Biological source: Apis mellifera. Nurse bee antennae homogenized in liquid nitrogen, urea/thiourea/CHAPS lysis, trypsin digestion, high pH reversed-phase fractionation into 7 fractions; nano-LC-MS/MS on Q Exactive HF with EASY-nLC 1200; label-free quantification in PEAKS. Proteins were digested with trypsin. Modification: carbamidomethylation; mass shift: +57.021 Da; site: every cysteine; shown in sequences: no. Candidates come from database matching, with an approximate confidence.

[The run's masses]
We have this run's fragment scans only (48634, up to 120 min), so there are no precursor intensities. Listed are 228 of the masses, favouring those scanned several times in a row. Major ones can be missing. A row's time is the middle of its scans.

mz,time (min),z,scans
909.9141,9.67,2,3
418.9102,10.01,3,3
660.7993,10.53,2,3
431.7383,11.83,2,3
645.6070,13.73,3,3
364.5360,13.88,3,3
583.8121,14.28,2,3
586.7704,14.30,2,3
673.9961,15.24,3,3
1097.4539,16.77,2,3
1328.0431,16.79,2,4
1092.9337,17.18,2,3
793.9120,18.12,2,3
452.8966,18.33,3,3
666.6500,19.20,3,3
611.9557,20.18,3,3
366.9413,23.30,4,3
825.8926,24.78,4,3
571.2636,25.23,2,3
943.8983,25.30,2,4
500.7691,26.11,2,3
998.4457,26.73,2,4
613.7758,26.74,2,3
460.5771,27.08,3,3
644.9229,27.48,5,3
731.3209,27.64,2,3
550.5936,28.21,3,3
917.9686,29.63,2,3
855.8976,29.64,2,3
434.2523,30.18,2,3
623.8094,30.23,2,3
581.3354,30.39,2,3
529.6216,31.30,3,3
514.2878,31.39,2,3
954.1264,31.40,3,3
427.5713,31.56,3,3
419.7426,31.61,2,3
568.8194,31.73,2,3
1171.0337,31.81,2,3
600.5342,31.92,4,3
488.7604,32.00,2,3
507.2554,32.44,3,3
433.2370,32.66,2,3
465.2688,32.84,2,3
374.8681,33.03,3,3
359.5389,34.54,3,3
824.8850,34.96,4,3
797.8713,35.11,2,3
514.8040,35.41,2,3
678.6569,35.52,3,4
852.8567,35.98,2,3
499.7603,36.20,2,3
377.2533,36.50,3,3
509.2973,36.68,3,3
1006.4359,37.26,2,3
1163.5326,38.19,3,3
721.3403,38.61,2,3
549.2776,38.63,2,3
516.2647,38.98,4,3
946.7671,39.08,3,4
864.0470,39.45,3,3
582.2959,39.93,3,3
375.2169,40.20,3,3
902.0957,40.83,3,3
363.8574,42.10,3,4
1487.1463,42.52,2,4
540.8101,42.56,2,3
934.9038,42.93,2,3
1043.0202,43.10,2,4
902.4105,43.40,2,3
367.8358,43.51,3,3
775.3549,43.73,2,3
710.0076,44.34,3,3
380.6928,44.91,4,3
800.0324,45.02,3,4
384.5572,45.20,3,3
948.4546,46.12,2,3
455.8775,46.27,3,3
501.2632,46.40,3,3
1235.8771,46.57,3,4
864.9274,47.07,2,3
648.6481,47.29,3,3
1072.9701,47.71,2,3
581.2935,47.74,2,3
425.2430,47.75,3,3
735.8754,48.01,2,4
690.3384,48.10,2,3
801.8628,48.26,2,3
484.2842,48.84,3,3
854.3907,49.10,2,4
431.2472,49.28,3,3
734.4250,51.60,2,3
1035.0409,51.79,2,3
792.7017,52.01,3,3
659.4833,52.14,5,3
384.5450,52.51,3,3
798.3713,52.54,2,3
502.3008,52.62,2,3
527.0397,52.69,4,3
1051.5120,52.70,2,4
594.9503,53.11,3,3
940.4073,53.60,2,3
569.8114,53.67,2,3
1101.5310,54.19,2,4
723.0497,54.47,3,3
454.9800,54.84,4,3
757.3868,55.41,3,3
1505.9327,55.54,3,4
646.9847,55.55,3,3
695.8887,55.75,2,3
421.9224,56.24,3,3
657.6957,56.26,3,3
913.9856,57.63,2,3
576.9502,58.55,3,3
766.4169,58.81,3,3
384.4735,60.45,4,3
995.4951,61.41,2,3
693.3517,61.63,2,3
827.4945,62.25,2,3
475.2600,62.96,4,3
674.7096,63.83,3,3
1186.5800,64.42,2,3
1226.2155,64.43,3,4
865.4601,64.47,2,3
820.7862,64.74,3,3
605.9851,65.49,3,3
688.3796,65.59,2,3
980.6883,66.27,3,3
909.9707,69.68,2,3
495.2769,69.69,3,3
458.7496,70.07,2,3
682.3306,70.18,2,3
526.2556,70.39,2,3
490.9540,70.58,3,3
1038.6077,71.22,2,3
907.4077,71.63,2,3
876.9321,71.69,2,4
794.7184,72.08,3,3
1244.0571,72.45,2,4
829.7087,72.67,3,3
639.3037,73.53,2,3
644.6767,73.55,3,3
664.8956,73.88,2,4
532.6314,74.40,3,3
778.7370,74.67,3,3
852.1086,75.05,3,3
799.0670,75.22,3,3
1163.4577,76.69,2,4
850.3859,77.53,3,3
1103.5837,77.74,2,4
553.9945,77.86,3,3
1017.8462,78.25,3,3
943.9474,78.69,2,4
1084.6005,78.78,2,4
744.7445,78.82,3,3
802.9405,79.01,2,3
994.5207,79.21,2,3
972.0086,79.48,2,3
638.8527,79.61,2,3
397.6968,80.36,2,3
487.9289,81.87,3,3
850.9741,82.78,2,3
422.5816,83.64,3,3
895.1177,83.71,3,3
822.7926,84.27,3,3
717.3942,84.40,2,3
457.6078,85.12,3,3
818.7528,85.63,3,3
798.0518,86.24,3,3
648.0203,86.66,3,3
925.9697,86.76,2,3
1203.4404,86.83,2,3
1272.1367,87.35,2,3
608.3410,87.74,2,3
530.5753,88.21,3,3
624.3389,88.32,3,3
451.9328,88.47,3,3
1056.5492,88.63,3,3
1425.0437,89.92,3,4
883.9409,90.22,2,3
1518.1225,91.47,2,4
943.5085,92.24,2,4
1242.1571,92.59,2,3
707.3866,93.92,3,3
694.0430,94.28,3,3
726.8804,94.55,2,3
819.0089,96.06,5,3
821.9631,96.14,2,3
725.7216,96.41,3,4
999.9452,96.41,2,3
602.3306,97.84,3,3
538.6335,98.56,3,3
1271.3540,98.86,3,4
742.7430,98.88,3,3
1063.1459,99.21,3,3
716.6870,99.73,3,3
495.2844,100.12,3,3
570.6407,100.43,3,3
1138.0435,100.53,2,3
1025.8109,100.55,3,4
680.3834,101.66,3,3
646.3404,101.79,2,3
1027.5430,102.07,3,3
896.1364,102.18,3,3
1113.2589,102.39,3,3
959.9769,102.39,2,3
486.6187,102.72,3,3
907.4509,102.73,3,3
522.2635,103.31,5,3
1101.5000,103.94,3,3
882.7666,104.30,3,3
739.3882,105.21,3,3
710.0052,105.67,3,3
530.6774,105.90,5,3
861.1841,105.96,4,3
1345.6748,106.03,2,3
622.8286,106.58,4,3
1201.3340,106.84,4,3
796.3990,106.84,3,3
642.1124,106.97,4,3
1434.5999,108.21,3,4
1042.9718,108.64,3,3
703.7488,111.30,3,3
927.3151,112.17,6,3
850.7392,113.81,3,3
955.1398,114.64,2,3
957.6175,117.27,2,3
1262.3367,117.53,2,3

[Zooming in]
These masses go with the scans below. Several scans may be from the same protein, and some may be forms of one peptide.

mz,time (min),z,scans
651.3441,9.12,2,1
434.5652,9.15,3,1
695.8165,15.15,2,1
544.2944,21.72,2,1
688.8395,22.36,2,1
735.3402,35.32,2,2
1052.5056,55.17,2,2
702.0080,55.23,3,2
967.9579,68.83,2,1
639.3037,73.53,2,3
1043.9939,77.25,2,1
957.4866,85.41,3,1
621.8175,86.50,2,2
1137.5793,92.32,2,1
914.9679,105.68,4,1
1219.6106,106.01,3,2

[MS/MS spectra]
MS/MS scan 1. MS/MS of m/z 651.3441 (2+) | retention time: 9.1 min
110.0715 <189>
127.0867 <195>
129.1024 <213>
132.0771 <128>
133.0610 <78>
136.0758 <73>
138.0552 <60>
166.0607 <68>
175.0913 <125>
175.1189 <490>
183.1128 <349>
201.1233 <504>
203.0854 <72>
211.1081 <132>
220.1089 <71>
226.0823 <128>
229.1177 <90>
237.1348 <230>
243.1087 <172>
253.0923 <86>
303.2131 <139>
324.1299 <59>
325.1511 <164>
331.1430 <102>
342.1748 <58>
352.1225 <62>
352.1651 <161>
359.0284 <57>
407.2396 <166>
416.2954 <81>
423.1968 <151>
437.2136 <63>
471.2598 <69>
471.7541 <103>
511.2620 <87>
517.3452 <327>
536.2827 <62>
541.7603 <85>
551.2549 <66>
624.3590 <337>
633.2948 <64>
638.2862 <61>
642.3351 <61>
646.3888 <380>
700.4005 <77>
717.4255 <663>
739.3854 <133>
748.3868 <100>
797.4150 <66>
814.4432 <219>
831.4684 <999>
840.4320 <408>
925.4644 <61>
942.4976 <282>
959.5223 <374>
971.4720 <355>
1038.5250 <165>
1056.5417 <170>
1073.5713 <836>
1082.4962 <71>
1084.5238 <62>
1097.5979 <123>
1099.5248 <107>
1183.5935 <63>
Candidate: EVNQNAETLKR
Probability correct: 0.99
From: V-type proton ATPase subunit a (LOC727630, A0A7M7MNJ7)
Ions assigned: 175.1189 -> y1 | 201.1233 -> a2 | 211.1081 -> b2-H2O | 229.1177 -> b2 | 243.1087 -> int. NQ | 303.2131 -> y2 | 325.1511 -> b3-H2O | 342.1748 -> int. VNQ | 416.2954 -> y3 | 471.2598 -> y8-H2O++ | 471.7541 -> y8-NH3++ | 517.3452 -> y4 | 638.2862 -> b6-H2O | 642.3351 -> parent-H2O++ | 646.3888 -> y5 | 700.4005 -> y6-NH3 | 717.4255 -> y6 | 814.4432 -> y7-NH3 | 831.4684 -> y7 | 942.4976 -> y8-NH3 | 959.5223 -> y8 | 1056.5417 -> y9-NH3 | 1073.5713 -> y9

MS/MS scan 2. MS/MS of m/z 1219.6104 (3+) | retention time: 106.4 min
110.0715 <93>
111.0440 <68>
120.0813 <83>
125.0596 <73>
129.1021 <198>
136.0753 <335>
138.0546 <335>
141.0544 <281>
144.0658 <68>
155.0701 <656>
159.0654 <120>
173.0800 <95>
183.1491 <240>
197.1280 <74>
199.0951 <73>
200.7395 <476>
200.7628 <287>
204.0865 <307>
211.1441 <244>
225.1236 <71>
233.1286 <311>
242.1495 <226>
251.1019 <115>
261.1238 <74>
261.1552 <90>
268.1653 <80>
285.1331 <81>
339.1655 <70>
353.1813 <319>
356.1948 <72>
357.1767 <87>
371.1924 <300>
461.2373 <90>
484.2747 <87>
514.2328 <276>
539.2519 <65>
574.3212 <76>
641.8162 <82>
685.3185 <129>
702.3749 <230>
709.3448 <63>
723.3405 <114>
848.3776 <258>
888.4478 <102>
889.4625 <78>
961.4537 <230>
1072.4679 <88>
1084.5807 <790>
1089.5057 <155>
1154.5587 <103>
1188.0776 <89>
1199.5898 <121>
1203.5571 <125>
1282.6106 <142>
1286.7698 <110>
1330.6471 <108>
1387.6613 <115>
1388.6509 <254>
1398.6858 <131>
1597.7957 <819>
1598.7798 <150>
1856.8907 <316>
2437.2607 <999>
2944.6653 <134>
Candidate: ELQLNPSDKEQYLQIPYPIGMDPVWQLAENK
Probability correct: 0.99
From: V-type proton ATPase subunit a (LOC727630, A0A7M7MNJ7)
Ions assigned: 129.1021 -> y1-H2O | 136.0753 -> Y immonium | 225.1236 -> b2-H2O | 261.1552 -> y2 | 268.1653 -> int. PIG | 353.1813 -> b3-H2O | 371.1924 -> b3 | 461.2373 -> y4 | 484.2747 -> b4 | 514.2328 -> int. PIGMD | 574.3212 -> y5 | 641.8162 -> b11++ | 685.3185 -> y12-H2O++ | 702.3749 -> y6 | 723.3405 -> b12++ | 888.4478 -> y7 | 1084.5807 -> y9 | 1154.5587 -> b10 | 1199.5898 -> y10 | 1282.6106 -> b11 | 1330.6471 -> y11 | 1387.6613 -> y12 | 1597.7957 -> y14 | 1598.7798 -> b27++

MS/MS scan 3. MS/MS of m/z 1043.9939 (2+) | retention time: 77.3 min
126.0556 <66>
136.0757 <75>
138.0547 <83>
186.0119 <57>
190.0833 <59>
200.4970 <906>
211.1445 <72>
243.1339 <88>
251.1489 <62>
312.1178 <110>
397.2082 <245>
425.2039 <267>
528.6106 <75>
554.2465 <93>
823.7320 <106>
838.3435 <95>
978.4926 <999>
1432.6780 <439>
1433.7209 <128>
Candidate: (pyro)-QAEIETPLEDPSTGDQVFK
Probability correct: 0.90
From: V-type proton ATPase subunit a (LOC727630, A0A7M7MNJ7)
Ions assigned: 211.1445 -> int. PL | 243.1339 -> int. EI | 312.1178 -> b3 | 397.2082 -> a4 | 425.2039 -> b4 | 554.2465 -> b5 | 978.4926 -> y9

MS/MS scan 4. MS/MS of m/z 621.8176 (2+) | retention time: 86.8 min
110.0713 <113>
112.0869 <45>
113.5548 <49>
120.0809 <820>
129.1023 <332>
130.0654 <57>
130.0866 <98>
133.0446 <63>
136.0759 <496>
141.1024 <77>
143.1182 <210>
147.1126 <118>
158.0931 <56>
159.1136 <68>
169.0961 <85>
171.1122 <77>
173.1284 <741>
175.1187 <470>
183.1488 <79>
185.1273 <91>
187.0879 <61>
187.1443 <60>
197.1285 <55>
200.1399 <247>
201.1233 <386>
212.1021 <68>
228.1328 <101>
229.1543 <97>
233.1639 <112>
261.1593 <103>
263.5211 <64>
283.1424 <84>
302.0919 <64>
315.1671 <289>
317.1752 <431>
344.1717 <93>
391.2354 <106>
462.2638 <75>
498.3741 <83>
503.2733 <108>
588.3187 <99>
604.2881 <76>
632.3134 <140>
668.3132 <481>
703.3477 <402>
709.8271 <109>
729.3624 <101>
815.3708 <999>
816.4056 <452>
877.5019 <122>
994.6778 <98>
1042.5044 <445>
Candidate: SLNIFGSYWR
Probability correct: 0.85
Could also be: something unlisted - 0.15
From: V-type proton ATPase subunit a (LOC727630, A0A7M7MNJ7)
Ions assigned: 112.0869 -> R-NH3 immonium | 120.0809 -> F immonium | 136.0759 -> Y immonium | 158.0931 -> y1-NH3 | 173.1284 -> a2 | 175.1187 -> y1 | 200.1399 -> int. LN-CO | 201.1233 -> b2 | 228.1328 -> int. LN | 233.1639 -> int. IF-CO | 261.1593 -> int. IF | 315.1671 -> b3 | 344.1717 -> y2-NH3 | 668.3132 -> y5 | 815.3708 -> y6 | 1042.5044 -> y8

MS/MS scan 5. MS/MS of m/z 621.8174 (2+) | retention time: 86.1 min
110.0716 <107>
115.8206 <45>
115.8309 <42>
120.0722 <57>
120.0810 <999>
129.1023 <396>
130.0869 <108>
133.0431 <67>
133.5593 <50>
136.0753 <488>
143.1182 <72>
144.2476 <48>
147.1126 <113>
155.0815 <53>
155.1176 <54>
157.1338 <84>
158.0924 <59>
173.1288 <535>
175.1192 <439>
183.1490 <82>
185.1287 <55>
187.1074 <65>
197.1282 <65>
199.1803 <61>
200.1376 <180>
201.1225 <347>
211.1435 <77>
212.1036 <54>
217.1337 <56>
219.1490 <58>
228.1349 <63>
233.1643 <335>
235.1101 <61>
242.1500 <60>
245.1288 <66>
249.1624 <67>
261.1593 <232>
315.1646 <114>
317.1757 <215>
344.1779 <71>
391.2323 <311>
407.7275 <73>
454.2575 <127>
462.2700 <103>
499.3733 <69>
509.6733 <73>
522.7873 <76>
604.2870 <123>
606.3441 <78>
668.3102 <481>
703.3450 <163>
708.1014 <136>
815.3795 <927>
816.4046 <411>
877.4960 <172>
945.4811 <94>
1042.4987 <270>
The same precursor as scan 4. The peaks in common include that scan's b2, b3, y1, y5, y6 and y8.
Candidate: SLNIFGSYWR
Probability correct: 0.75
Could also be: something unlisted - 0.25
From: V-type proton ATPase subunit a (LOC727630, A0A7M7MNJ7), if the peptide is right
Ions assigned: 120.0810 -> F immonium | 136.0753 -> Y immonium | 158.0924 -> y1-NH3 | 173.1288 -> a2 | 175.1192 -> y1 | 200.1376 -> int. LN-CO | 201.1225 -> b2 | 228.1349 -> int. LN | 233.1643 -> int. IF-CO | 261.1593 -> int. IF | 315.1646 -> b3 | 668.3102 -> y5 | 815.3795 -> y6 | 1042.4987 -> y8

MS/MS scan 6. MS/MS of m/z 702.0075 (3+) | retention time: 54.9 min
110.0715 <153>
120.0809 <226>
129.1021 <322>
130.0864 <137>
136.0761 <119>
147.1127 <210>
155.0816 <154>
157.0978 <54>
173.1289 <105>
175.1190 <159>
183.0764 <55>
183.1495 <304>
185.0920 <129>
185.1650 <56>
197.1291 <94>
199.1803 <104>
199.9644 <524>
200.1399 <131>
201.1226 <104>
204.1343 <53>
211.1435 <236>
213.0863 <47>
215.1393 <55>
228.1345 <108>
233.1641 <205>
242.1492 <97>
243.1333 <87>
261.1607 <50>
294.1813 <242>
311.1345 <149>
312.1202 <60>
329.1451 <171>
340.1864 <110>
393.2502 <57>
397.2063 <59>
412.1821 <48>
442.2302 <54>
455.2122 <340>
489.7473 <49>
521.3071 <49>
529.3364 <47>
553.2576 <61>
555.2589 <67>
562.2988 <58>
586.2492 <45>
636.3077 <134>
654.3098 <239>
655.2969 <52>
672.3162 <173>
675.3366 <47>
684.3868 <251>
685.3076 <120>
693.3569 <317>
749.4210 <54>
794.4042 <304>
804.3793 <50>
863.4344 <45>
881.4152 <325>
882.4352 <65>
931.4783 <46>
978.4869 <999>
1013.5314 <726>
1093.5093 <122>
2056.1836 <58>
Compared with scan 3, this peptide measures about 17.03 Da heavier. Recurring here: that scan's y9. Moved by the same mass: that scan's b3 to 329.1451, b4 to 442.2302.
Candidate: QAEIETPLEDPSTGDQVFK
Probability correct: 0.99
From: V-type proton ATPase subunit a (LOC727630, A0A7M7MNJ7)
Ions assigned: 120.0809 -> F immonium | 129.1021 -> y1-H2O | 130.0864 -> y1-NH3 | 147.1127 -> y1 | 157.0978 -> int. PS-CO | 183.0764 -> b2-NH3 | 183.1495 -> int. PL-CO | 185.0920 -> int. PS | 197.1291 -> y3++ | 200.1399 -> int. QV-CO | 211.1435 -> int. PL | 213.0863 -> int. DP | 215.1393 -> int. EI-CO | 228.1345 -> int. QV | 243.1333 -> int. EI | 261.1607 -> y4++ | 294.1813 -> y2 | 311.1345 -> b3-H2O | 312.1202 -> b3-NH3 | 329.1451 -> b3 | 340.1864 -> int. PLE | 393.2502 -> y3 | 442.2302 -> b4 | 455.2122 -> int. PLED | 489.7473 -> y9++ | 521.3071 -> y4 | 553.2576 -> b5-H2O | 586.2492 -> int. PSTGDQ | 654.3098 -> b6-H2O | 655.2969 -> b6-NH3 | 672.3162 -> b6 | 693.3569 -> y6 | 794.4042 -> y7 | 863.4344 -> y8-H2O | 978.4869 -> y9 | 1093.5093 -> y10

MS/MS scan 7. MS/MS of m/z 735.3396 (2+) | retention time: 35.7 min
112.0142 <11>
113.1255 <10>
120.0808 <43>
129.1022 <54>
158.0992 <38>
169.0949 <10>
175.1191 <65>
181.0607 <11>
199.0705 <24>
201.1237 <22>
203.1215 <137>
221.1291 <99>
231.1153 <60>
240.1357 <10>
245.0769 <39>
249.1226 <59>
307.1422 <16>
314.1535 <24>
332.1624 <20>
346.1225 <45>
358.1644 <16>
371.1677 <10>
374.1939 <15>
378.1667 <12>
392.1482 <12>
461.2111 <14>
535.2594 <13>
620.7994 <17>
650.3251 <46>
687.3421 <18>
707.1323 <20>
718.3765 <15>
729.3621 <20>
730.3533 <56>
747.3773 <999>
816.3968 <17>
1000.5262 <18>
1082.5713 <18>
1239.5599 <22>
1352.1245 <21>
Candidate: MVTFEDPPTYNR
Probability correct: 0.90
From: V-type proton ATPase subunit a (LOC727630, A0A7M7MNJ7)
Ions assigned: 120.0808 -> F immonium | 175.1191 -> y1 | 201.1237 -> int. VT | 203.1215 -> a2 | 221.1291 -> int. TF-CO | 231.1153 -> b2 | 245.0769 -> int. ED | 249.1226 -> int. TF | 314.1535 -> b3-H2O | 332.1624 -> b3 | 374.1939 -> y6++ | 378.1667 -> int. TFE | 535.2594 -> y4-H2O | 650.3251 -> y5 | 729.3621 -> y6-H2O | 730.3533 -> y6-NH3 | 747.3773 -> y6 | 1239.5599 -> y10

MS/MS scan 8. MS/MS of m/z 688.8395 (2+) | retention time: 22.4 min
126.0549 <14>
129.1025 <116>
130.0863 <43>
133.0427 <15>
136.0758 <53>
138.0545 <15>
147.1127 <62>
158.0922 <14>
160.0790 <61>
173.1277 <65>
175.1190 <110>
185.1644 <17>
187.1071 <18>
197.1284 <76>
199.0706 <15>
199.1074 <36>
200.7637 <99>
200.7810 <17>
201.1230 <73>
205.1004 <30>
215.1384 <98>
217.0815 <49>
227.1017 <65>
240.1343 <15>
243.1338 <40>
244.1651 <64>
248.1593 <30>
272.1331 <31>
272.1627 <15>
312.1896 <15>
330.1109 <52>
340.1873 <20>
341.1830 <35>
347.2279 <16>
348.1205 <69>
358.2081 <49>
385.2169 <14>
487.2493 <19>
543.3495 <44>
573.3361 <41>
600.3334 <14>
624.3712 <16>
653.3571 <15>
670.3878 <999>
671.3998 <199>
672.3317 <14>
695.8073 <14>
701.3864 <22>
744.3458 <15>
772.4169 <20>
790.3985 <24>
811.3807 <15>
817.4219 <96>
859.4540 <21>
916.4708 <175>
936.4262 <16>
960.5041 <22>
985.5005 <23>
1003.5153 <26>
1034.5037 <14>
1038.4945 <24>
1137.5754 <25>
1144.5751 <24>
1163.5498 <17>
Candidate: MTDLGSATIENPK
Probability correct: 0.99
From: Glucose-induced degradation protein 8 homolog isoform X1 (409454, A0A7M7GVG1)
Ions assigned: 129.1025 -> y1-H2O | 130.0863 -> y1-NH3 | 147.1127 -> y1 | 205.1004 -> a2 | 244.1651 -> y2 | 330.1109 -> b3-H2O | 341.1830 -> y3-NH3 | 348.1205 -> b3 | 358.2081 -> y3 | 487.2493 -> y4 | 600.3334 -> y5 | 701.3864 -> y6 | 772.4169 -> y7 | 859.4540 -> y8 | 916.4708 -> y9 | 1144.5751 -> y11

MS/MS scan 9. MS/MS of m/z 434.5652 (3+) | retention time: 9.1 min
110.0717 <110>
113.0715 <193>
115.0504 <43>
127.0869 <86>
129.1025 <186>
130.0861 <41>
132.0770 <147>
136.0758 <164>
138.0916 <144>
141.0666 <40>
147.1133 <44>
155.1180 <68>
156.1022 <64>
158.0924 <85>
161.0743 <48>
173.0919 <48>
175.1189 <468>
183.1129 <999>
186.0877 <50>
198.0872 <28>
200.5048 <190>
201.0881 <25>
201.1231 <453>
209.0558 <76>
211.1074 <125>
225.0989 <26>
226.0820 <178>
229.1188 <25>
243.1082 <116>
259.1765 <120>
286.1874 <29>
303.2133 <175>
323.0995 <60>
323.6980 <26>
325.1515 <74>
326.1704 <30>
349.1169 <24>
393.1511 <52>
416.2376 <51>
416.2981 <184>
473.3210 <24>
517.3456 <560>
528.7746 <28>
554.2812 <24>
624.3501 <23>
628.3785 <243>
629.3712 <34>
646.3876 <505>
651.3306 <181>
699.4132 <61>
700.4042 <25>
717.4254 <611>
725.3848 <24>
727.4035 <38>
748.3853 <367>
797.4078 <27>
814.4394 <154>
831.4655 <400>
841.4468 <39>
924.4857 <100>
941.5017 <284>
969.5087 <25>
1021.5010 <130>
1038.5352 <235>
Same neutral mass as scan 1, at another charge and at about the same time. The peaks in common include that scan's b2, y1, y2, y3, y4, y5, y6 and y7.
Candidate: EVNQNAETLKR
Probability correct: 0.99
From: V-type proton ATPase subunit a (LOC727630, A0A7M7MNJ7)
Ions assigned: 158.0924 -> y1-NH3 | 173.0919 -> int. AE-CO | 175.1189 -> y1 | 186.0877 -> int. NA | 201.0881 -> int. AE | 201.1231 -> a2 | 211.1074 -> b2-H2O | 229.1188 -> b2 | 243.1082 -> int. NQ | 259.1765 -> y4++ | 286.1874 -> y2-NH3 | 303.2133 -> y2 | 323.6980 -> y5++ | 325.1515 -> b3-H2O | 416.2376 -> y7++ | 416.2981 -> y3 | 517.3456 -> y4 | 528.7746 -> y9-NH3++ | 628.3785 -> y5-H2O | 646.3876 -> y5 | 699.4132 -> y6-H2O | 700.4042 -> y6-NH3 | 717.4254 -> y6 | 814.4394 -> y7-NH3 | 831.4655 -> y7

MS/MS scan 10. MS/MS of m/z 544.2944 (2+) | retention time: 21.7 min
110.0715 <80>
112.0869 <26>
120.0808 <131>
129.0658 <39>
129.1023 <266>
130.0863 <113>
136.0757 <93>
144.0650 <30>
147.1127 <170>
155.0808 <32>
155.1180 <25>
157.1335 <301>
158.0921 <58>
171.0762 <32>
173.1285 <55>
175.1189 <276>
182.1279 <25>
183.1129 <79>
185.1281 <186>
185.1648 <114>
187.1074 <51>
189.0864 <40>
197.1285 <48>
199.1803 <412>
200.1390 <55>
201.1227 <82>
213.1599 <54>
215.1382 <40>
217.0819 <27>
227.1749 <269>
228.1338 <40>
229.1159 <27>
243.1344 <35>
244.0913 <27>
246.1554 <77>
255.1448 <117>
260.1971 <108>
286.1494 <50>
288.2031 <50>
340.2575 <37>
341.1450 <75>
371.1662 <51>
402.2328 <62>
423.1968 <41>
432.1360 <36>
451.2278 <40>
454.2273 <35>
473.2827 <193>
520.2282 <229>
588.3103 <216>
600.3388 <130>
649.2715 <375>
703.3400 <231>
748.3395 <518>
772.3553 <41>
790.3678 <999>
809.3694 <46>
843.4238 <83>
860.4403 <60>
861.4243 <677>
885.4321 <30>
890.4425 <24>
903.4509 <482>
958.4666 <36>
Candidate: ALISDDNIAR
Probability correct: 0.90
From: V-type proton ATPase subunit a (LOC727630, A0A7M7MNJ7)
Ions assigned: 112.0869 -> R-NH3 immonium | 157.1335 -> a2 | 158.0921 -> y1-NH3 | 175.1189 -> y1 | 185.1281 -> b2 | 246.1554 -> y2 | 432.1360 -> int. SDDN | 473.2827 -> y4 | 588.3103 -> y5 | 703.3400 -> y6 | 772.3553 -> y7-H2O | 790.3678 -> y7 | 903.4509 -> y8

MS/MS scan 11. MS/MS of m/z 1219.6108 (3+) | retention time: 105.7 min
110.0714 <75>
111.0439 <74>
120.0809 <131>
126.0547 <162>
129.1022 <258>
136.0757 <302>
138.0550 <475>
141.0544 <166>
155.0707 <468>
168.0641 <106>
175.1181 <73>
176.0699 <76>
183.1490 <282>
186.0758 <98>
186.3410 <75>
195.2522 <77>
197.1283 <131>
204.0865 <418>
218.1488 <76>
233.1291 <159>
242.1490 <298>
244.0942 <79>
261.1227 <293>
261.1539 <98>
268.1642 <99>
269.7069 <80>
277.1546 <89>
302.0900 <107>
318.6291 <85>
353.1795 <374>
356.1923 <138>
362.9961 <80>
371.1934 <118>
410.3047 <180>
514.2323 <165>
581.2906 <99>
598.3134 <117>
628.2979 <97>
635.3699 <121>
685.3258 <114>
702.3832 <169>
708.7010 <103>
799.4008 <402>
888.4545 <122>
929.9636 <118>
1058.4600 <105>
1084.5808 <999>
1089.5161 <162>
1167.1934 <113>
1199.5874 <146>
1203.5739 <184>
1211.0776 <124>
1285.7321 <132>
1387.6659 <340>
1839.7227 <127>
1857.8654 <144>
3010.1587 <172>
Same precursor as scan 2. Recurring here: scan 2's b3, y2, y6, y7, y9, y10 and y12.
Candidate: ELQLNPSDKEQYLQIPYPIGMDPVWQLAENK
Probability correct: 0.90
From: V-type proton ATPase subunit a (LOC727630, A0A7M7MNJ7)
Ions assigned: 129.1022 -> y1-H2O | 136.0757 -> Y immonium | 261.1539 -> y2 | 268.1642 -> int. PIG | 353.1795 -> b3-H2O | 356.1923 -> int. QLN | 371.1934 -> b3 | 514.2323 -> int. PIGMD | 581.2906 -> b5-NH3 | 598.3134 -> b5 | 685.3258 -> y12-H2O++ | 702.3832 -> y6 | 799.4008 -> y14++ | 888.4545 -> y7 | 1084.5808 -> y9 | 1199.5874 -> y10 | 1387.6659 -> y12

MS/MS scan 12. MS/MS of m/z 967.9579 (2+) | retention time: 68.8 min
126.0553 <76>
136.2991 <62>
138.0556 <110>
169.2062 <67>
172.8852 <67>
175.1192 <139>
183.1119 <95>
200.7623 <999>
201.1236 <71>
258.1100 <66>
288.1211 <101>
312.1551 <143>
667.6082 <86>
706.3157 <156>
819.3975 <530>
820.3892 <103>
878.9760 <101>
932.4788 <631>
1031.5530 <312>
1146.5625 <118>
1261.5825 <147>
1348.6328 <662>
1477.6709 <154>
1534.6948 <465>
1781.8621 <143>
Candidate: LSEAGESDDVILCELER
Probability correct: 0.99
From: Glucose-induced degradation protein 8 homolog isoform X1 (409454, A0A7M7GVG1)
Ions assigned: 175.1192 -> y1 | 183.1119 -> b2-H2O | 201.1236 -> b2 | 312.1551 -> b3-H2O | 706.3157 -> y5 | 819.3975 -> y6 | 932.4788 -> y7 | 1031.5530 -> y8 | 1146.5625 -> y9 | 1261.5825 -> y10 | 1348.6328 -> y11 | 1477.6709 -> y12 | 1534.6948 -> y13

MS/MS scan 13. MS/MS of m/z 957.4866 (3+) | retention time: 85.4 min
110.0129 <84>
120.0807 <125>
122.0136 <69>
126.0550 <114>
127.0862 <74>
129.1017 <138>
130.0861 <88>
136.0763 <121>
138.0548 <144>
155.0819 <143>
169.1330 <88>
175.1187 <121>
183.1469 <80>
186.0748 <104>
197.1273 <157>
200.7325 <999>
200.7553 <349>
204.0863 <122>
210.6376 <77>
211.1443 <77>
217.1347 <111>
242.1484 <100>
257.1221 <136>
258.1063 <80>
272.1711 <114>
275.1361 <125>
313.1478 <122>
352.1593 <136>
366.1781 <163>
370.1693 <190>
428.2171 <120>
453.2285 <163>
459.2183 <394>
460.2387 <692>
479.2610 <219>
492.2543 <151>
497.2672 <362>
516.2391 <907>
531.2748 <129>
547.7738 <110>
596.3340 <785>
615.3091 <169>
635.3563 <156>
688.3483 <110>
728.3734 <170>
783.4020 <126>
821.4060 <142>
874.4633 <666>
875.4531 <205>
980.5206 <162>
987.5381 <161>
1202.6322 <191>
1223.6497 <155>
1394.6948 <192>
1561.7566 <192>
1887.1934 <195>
Candidate: unknown

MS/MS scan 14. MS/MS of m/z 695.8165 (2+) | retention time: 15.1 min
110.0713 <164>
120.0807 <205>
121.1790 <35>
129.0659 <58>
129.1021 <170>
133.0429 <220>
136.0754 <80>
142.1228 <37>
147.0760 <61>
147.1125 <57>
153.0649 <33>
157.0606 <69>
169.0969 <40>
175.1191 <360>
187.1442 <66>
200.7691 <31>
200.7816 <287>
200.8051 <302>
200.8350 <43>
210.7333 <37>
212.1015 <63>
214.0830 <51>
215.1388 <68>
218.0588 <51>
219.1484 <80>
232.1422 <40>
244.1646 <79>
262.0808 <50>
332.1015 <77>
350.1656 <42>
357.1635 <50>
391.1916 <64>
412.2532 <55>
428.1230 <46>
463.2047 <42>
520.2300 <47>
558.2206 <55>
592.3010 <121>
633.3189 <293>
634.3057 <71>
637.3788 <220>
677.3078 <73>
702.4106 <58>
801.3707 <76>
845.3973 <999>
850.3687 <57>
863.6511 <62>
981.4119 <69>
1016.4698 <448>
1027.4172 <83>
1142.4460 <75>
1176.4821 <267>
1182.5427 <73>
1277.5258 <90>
Candidate: ITCGNPDLETDR
Probability correct: 0.99
From: Uncharacterized protein LOC725192 isoform X1 (LOC725192, A0A7M7G7X7)
Ions assigned: 133.0429 -> C(cam) immonium | 175.1191 -> y1 | 187.1442 -> a2 | 212.1015 -> int. NP | 215.1388 -> b2 | 218.0588 -> int. CG | 332.1015 -> int. CGN | 357.1635 -> b3-H2O | 391.1916 -> y3 | 520.2300 -> y4 | 633.3189 -> y5 | 845.3973 -> y7 | 1016.4698 -> y9 | 1176.4821 -> y10 | 1277.5258 -> y11

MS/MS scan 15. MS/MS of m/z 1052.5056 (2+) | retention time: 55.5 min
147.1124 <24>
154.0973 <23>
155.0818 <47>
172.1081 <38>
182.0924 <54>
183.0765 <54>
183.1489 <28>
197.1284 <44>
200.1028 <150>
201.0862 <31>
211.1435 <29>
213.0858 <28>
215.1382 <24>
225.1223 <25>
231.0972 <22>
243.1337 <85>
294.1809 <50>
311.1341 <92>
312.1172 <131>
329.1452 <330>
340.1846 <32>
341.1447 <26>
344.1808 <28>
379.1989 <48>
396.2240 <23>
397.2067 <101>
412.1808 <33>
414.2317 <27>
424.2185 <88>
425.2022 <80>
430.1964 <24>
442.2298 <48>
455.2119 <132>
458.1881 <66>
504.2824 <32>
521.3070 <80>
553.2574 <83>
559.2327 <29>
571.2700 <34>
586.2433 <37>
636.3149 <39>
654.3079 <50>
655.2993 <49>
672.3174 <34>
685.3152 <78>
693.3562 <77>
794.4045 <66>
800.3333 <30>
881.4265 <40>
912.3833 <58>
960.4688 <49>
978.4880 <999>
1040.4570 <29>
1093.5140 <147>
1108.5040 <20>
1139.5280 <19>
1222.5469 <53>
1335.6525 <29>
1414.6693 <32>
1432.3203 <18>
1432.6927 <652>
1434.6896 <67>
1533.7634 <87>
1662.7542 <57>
The same neutral mass as scan 6, in a different charge state. Recurring here: that scan's b6, y1, y2, y4, y6, y7, y9 and y10.
Candidate: QAEIETPLEDPSTGDQVFK
Probability correct: 0.99
From: V-type proton ATPase subunit a (LOC727630, A0A7M7MNJ7)
Ions assigned: 147.1124 -> y1 | 172.1081 -> a2 | 182.0924 -> b2-H2O | 183.0765 -> b2-NH3 | 183.1489 -> int. PL-CO | 200.1028 -> b2 | 201.0862 -> int. AE | 211.1435 -> int. PL | 213.0858 -> int. DP | 215.1382 -> int. EI-CO | 225.1223 -> int. EI-H2O | 231.0972 -> int. ET | 243.1337 -> int. EI | 294.1809 -> y2 | 311.1341 -> b3-H2O | 312.1172 -> b3-NH3 | 329.1452 -> b3 | 340.1846 -> int. PLE | 344.1808 -> int. IET | 414.2317 -> a4 | 424.2185 -> b4-H2O | 425.2022 -> b4-NH3 | 442.2298 -> b4 | 455.2119 -> int. PLED | 458.1881 -> int. PSTGD | 504.2824 -> y4-NH3 | 521.3070 -> y4 | 553.2574 -> b5-H2O | 571.2700 -> b5 | 586.2433 -> int. PSTGDQ | 654.3079 -> b6-H2O | 655.2993 -> b6-NH3 | 672.3174 -> b6 | 693.3562 -> y6 | 794.4045 -> y7 | 881.4265 -> y8 | 960.4688 -> y9-H2O | 978.4880 -> y9 | 1093.5140 -> y10 | 1108.5040 -> b10-H2O | 1222.5469 -> y11 | 1335.6525 -> y12 | 1414.6693 -> y13-H2O | 1432.6927 -> y13

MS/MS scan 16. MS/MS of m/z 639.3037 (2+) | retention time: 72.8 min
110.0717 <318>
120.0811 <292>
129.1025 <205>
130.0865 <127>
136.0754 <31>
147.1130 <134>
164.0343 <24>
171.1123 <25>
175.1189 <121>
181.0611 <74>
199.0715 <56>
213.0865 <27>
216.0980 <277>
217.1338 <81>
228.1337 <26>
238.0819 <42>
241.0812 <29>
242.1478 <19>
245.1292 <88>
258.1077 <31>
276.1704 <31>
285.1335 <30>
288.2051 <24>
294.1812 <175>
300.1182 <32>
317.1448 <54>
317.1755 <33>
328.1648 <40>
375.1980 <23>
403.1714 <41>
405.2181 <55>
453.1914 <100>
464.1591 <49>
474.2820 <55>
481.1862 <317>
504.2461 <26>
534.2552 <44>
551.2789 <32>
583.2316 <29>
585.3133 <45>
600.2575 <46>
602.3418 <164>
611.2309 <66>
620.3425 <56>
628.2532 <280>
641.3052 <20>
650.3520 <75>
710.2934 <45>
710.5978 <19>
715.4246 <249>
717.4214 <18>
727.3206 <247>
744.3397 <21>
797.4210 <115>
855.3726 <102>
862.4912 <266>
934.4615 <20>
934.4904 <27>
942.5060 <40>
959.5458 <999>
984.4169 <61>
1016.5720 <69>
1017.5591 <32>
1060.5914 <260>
Candidate: not identified
Some peaks fit a peptide that may have been co-isolated: SQTPFIQWLR, charge 2, m/z 638.35; its peaks: 175.1189 -> y1 | 216.0980 -> b2 | 288.2051 -> y2 | 317.1448 -> b3 | 474.2820 -> y3 | 602.3418 -> y4 | 715.4246 -> y5 | 862.4912 -> y6 | 959.5458 -> y7 | 1060.5914 -> y8

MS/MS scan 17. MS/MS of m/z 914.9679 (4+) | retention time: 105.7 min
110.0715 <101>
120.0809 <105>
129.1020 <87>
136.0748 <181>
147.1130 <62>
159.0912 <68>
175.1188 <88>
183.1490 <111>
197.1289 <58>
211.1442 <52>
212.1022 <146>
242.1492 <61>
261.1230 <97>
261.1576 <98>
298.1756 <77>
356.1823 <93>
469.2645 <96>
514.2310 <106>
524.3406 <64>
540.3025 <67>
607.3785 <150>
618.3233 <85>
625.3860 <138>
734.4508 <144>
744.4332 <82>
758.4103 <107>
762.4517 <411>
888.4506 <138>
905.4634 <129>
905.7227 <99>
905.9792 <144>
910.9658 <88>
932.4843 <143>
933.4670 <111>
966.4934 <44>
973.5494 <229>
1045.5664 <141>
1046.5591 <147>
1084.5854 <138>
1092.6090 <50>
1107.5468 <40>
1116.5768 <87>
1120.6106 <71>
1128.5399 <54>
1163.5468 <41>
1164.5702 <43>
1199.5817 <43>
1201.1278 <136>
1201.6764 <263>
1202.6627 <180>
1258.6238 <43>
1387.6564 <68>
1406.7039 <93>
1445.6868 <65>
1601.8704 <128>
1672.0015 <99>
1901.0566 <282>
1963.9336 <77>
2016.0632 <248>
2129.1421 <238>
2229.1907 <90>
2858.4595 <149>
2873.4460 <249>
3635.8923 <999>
Same neutral mass as scan 11, in a different charge state and at about the same time. The peaks in common include that scan's y2, y7, y9, y10 and y12.
Candidate: ELQLNPSDKEQYLQIPYPIGMDPVWQLAENK
Probability correct: 0.60
Could also be: something unlisted - 0.40
From: V-type proton ATPase subunit a (LOC727630, A0A7M7MNJ7), if the peptide is right
Ions assigned: 129.1020 -> y1-H2O | 136.0748 -> Y immonium | 147.1130 -> y1 | 159.0912 -> W immonium | 261.1576 -> y2 | 888.4506 -> y7 | 1084.5854 -> y9 | 1199.5817 -> y10 | 1387.6564 -> y12 | 1445.6868 -> b12 | 2858.4595 -> y24-NH3

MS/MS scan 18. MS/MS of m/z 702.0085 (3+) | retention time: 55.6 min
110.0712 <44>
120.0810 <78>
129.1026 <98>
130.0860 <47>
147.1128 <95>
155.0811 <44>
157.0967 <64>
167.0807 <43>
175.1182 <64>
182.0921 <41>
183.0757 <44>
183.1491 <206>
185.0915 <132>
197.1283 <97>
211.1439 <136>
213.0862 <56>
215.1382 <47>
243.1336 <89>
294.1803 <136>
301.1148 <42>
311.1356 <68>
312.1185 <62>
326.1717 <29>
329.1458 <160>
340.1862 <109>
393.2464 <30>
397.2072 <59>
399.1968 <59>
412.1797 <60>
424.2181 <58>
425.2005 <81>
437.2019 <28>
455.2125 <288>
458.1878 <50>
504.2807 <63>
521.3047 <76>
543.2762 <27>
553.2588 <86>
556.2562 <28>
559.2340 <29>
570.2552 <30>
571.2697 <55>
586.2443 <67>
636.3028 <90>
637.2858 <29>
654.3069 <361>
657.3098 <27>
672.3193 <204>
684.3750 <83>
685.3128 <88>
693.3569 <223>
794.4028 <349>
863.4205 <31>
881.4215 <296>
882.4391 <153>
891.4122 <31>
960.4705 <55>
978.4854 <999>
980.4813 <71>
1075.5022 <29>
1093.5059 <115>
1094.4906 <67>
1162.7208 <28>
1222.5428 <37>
Same precursor as scan 6. The peaks in common include scan 6's y2, y3, y3++, y4, y6, y7, y9 and y10.
Candidate: QAEIETPLEDPSTGDQVFK
Probability correct: 0.99
From: V-type proton ATPase subunit a (LOC727630, A0A7M7MNJ7)
Ions assigned: 120.0810 -> F immonium | 129.1026 -> y1-H2O | 130.0860 -> y1-NH3 | 147.1128 -> y1 | 157.0967 -> int. PS-CO | 167.0807 -> int. PS-H2O | 182.0921 -> b2-H2O | 183.0757 -> b2-NH3 | 183.1491 -> int. PL-CO | 185.0915 -> int. PS | 197.1283 -> y3++ | 211.1439 -> int. PL | 213.0862 -> int. DP | 215.1382 -> int. EI-CO | 243.1336 -> int. EI | 294.1803 -> y2 | 301.1148 -> int. GDQ | 311.1356 -> b3-H2O | 312.1185 -> b3-NH3 | 329.1458 -> b3 | 340.1862 -> int. PLE | 393.2464 -> y3 | 424.2181 -> b4-H2O | 425.2005 -> b4-NH3 | 455.2125 -> int. PLED | 458.1878 -> int. PSTGD | 504.2807 -> y4-NH3 | 521.3047 -> y4 | 543.2762 -> a5 | 553.2588 -> b5-H2O | 571.2697 -> b5 | 586.2443 -> int. PSTGDQ | 654.3069 -> b6-H2O | 672.3193 -> b6 | 693.3569 -> y6 | 794.4028 -> y7 | 863.4205 -> y8-H2O | 881.4215 -> y8 | 882.4391 -> b8 | 960.4705 -> y9-H2O | 978.4854 -> y9 | 1075.5022 -> y10-H2O | 1093.5059 -> y10 | 1222.5428 -> y11

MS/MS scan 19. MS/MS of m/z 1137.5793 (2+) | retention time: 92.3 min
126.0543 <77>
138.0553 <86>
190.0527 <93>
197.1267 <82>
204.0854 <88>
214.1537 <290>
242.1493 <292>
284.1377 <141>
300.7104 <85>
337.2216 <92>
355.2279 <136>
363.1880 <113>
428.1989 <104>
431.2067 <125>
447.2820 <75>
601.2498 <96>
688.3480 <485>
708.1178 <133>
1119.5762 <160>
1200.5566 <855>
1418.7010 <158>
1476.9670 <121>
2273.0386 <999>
Candidate: QILAPWFFAPASEQPEVSEK
Probability correct: 0.90
From: Transmembrane protein 208 (725316, A0A7M7FXR7)
Ions assigned: 214.1537 -> a2 | 242.1493 -> b2 | 284.1377 -> int. PW | 337.2216 -> b3-H2O | 355.2279 -> b3 | 363.1880 -> y3 | 431.2067 -> int. PWF | 688.3480 -> y6 | 1200.5566 -> y11 | 1418.7010 -> y13

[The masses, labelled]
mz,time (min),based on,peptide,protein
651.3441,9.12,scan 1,EVNQNAETLKR,V-type proton ATPase subunit a (A0A7M7MNJ7)
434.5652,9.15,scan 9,EVNQNAETLKR,V-type proton ATPase subunit a (A0A7M7MNJ7)
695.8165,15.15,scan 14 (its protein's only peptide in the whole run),ITCGNPDLETDR,Uncharacterized protein LOC725192 isoform X1 (A0A7M7G7X7) (rests on one peptide)
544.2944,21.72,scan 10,ALISDDNIAR,V-type proton ATPase subunit a (A0A7M7MNJ7)
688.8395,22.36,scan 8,MTDLGSATIENPK,Glucose-induced degradation protein 8 homolog isoform X1 (A0A7M7GVG1)
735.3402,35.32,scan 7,MVTFEDPPTYNR,V-type proton ATPase subunit a (A0A7M7MNJ7)
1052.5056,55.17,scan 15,QAEIETPLEDPSTGDQVFK,V-type proton ATPase subunit a (A0A7M7MNJ7)
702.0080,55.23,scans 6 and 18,QAEIETPLEDPSTGDQVFK,V-type proton ATPase subunit a (A0A7M7MNJ7)
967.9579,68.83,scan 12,LSEAGESDDVILCELER,Glucose-induced degradation protein 8 homolog isoform X1 (A0A7M7GVG1)
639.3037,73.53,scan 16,not assigned,-
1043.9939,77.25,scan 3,(pyro)-QAEIETPLEDPSTGDQVFK,V-type proton ATPase subunit a (A0A7M7MNJ7)
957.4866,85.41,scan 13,not assigned,-
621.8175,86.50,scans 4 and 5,SLNIFGSYWR,V-type proton ATPase subunit a (A0A7M7MNJ7)
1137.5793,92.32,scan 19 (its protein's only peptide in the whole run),QILAPWFFAPASEQPEVSEK,Transmembrane protein 208 (A0A7M7FXR7) (rests on one peptide)
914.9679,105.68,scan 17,ELQLNPSDKEQYLQIPYPIGMDPVWQLAENK (uncertain),"V-type proton ATPase subunit a (A0A7M7MNJ7), if the peptide is right"
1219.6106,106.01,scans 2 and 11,ELQLNPSDKEQYLQIPYPIGMDPVWQLAENK,V-type proton ATPase subunit a (A0A7M7MNJ7)

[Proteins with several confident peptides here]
- Scans 1, 2, 3, 4, 6, 7, 9, 10, 11, 15 and 18: 6 peptides of V-type proton ATPase subunit a (LOC727630, A0A7M7MNJ7). These scans cover residues 110-120, 156-165, 205-223, 361-372, 477-486 and 499-529 of its 844 residues. Scans 5 and 17 may belong here too.
- Scans 8 and 12: 2 peptides of Glucose-induced degradation protein 8 homolog isoform X1 (409454, A0A7M7GVG1). These scans cover residues 130-146 and 218-230 of its 230 residues.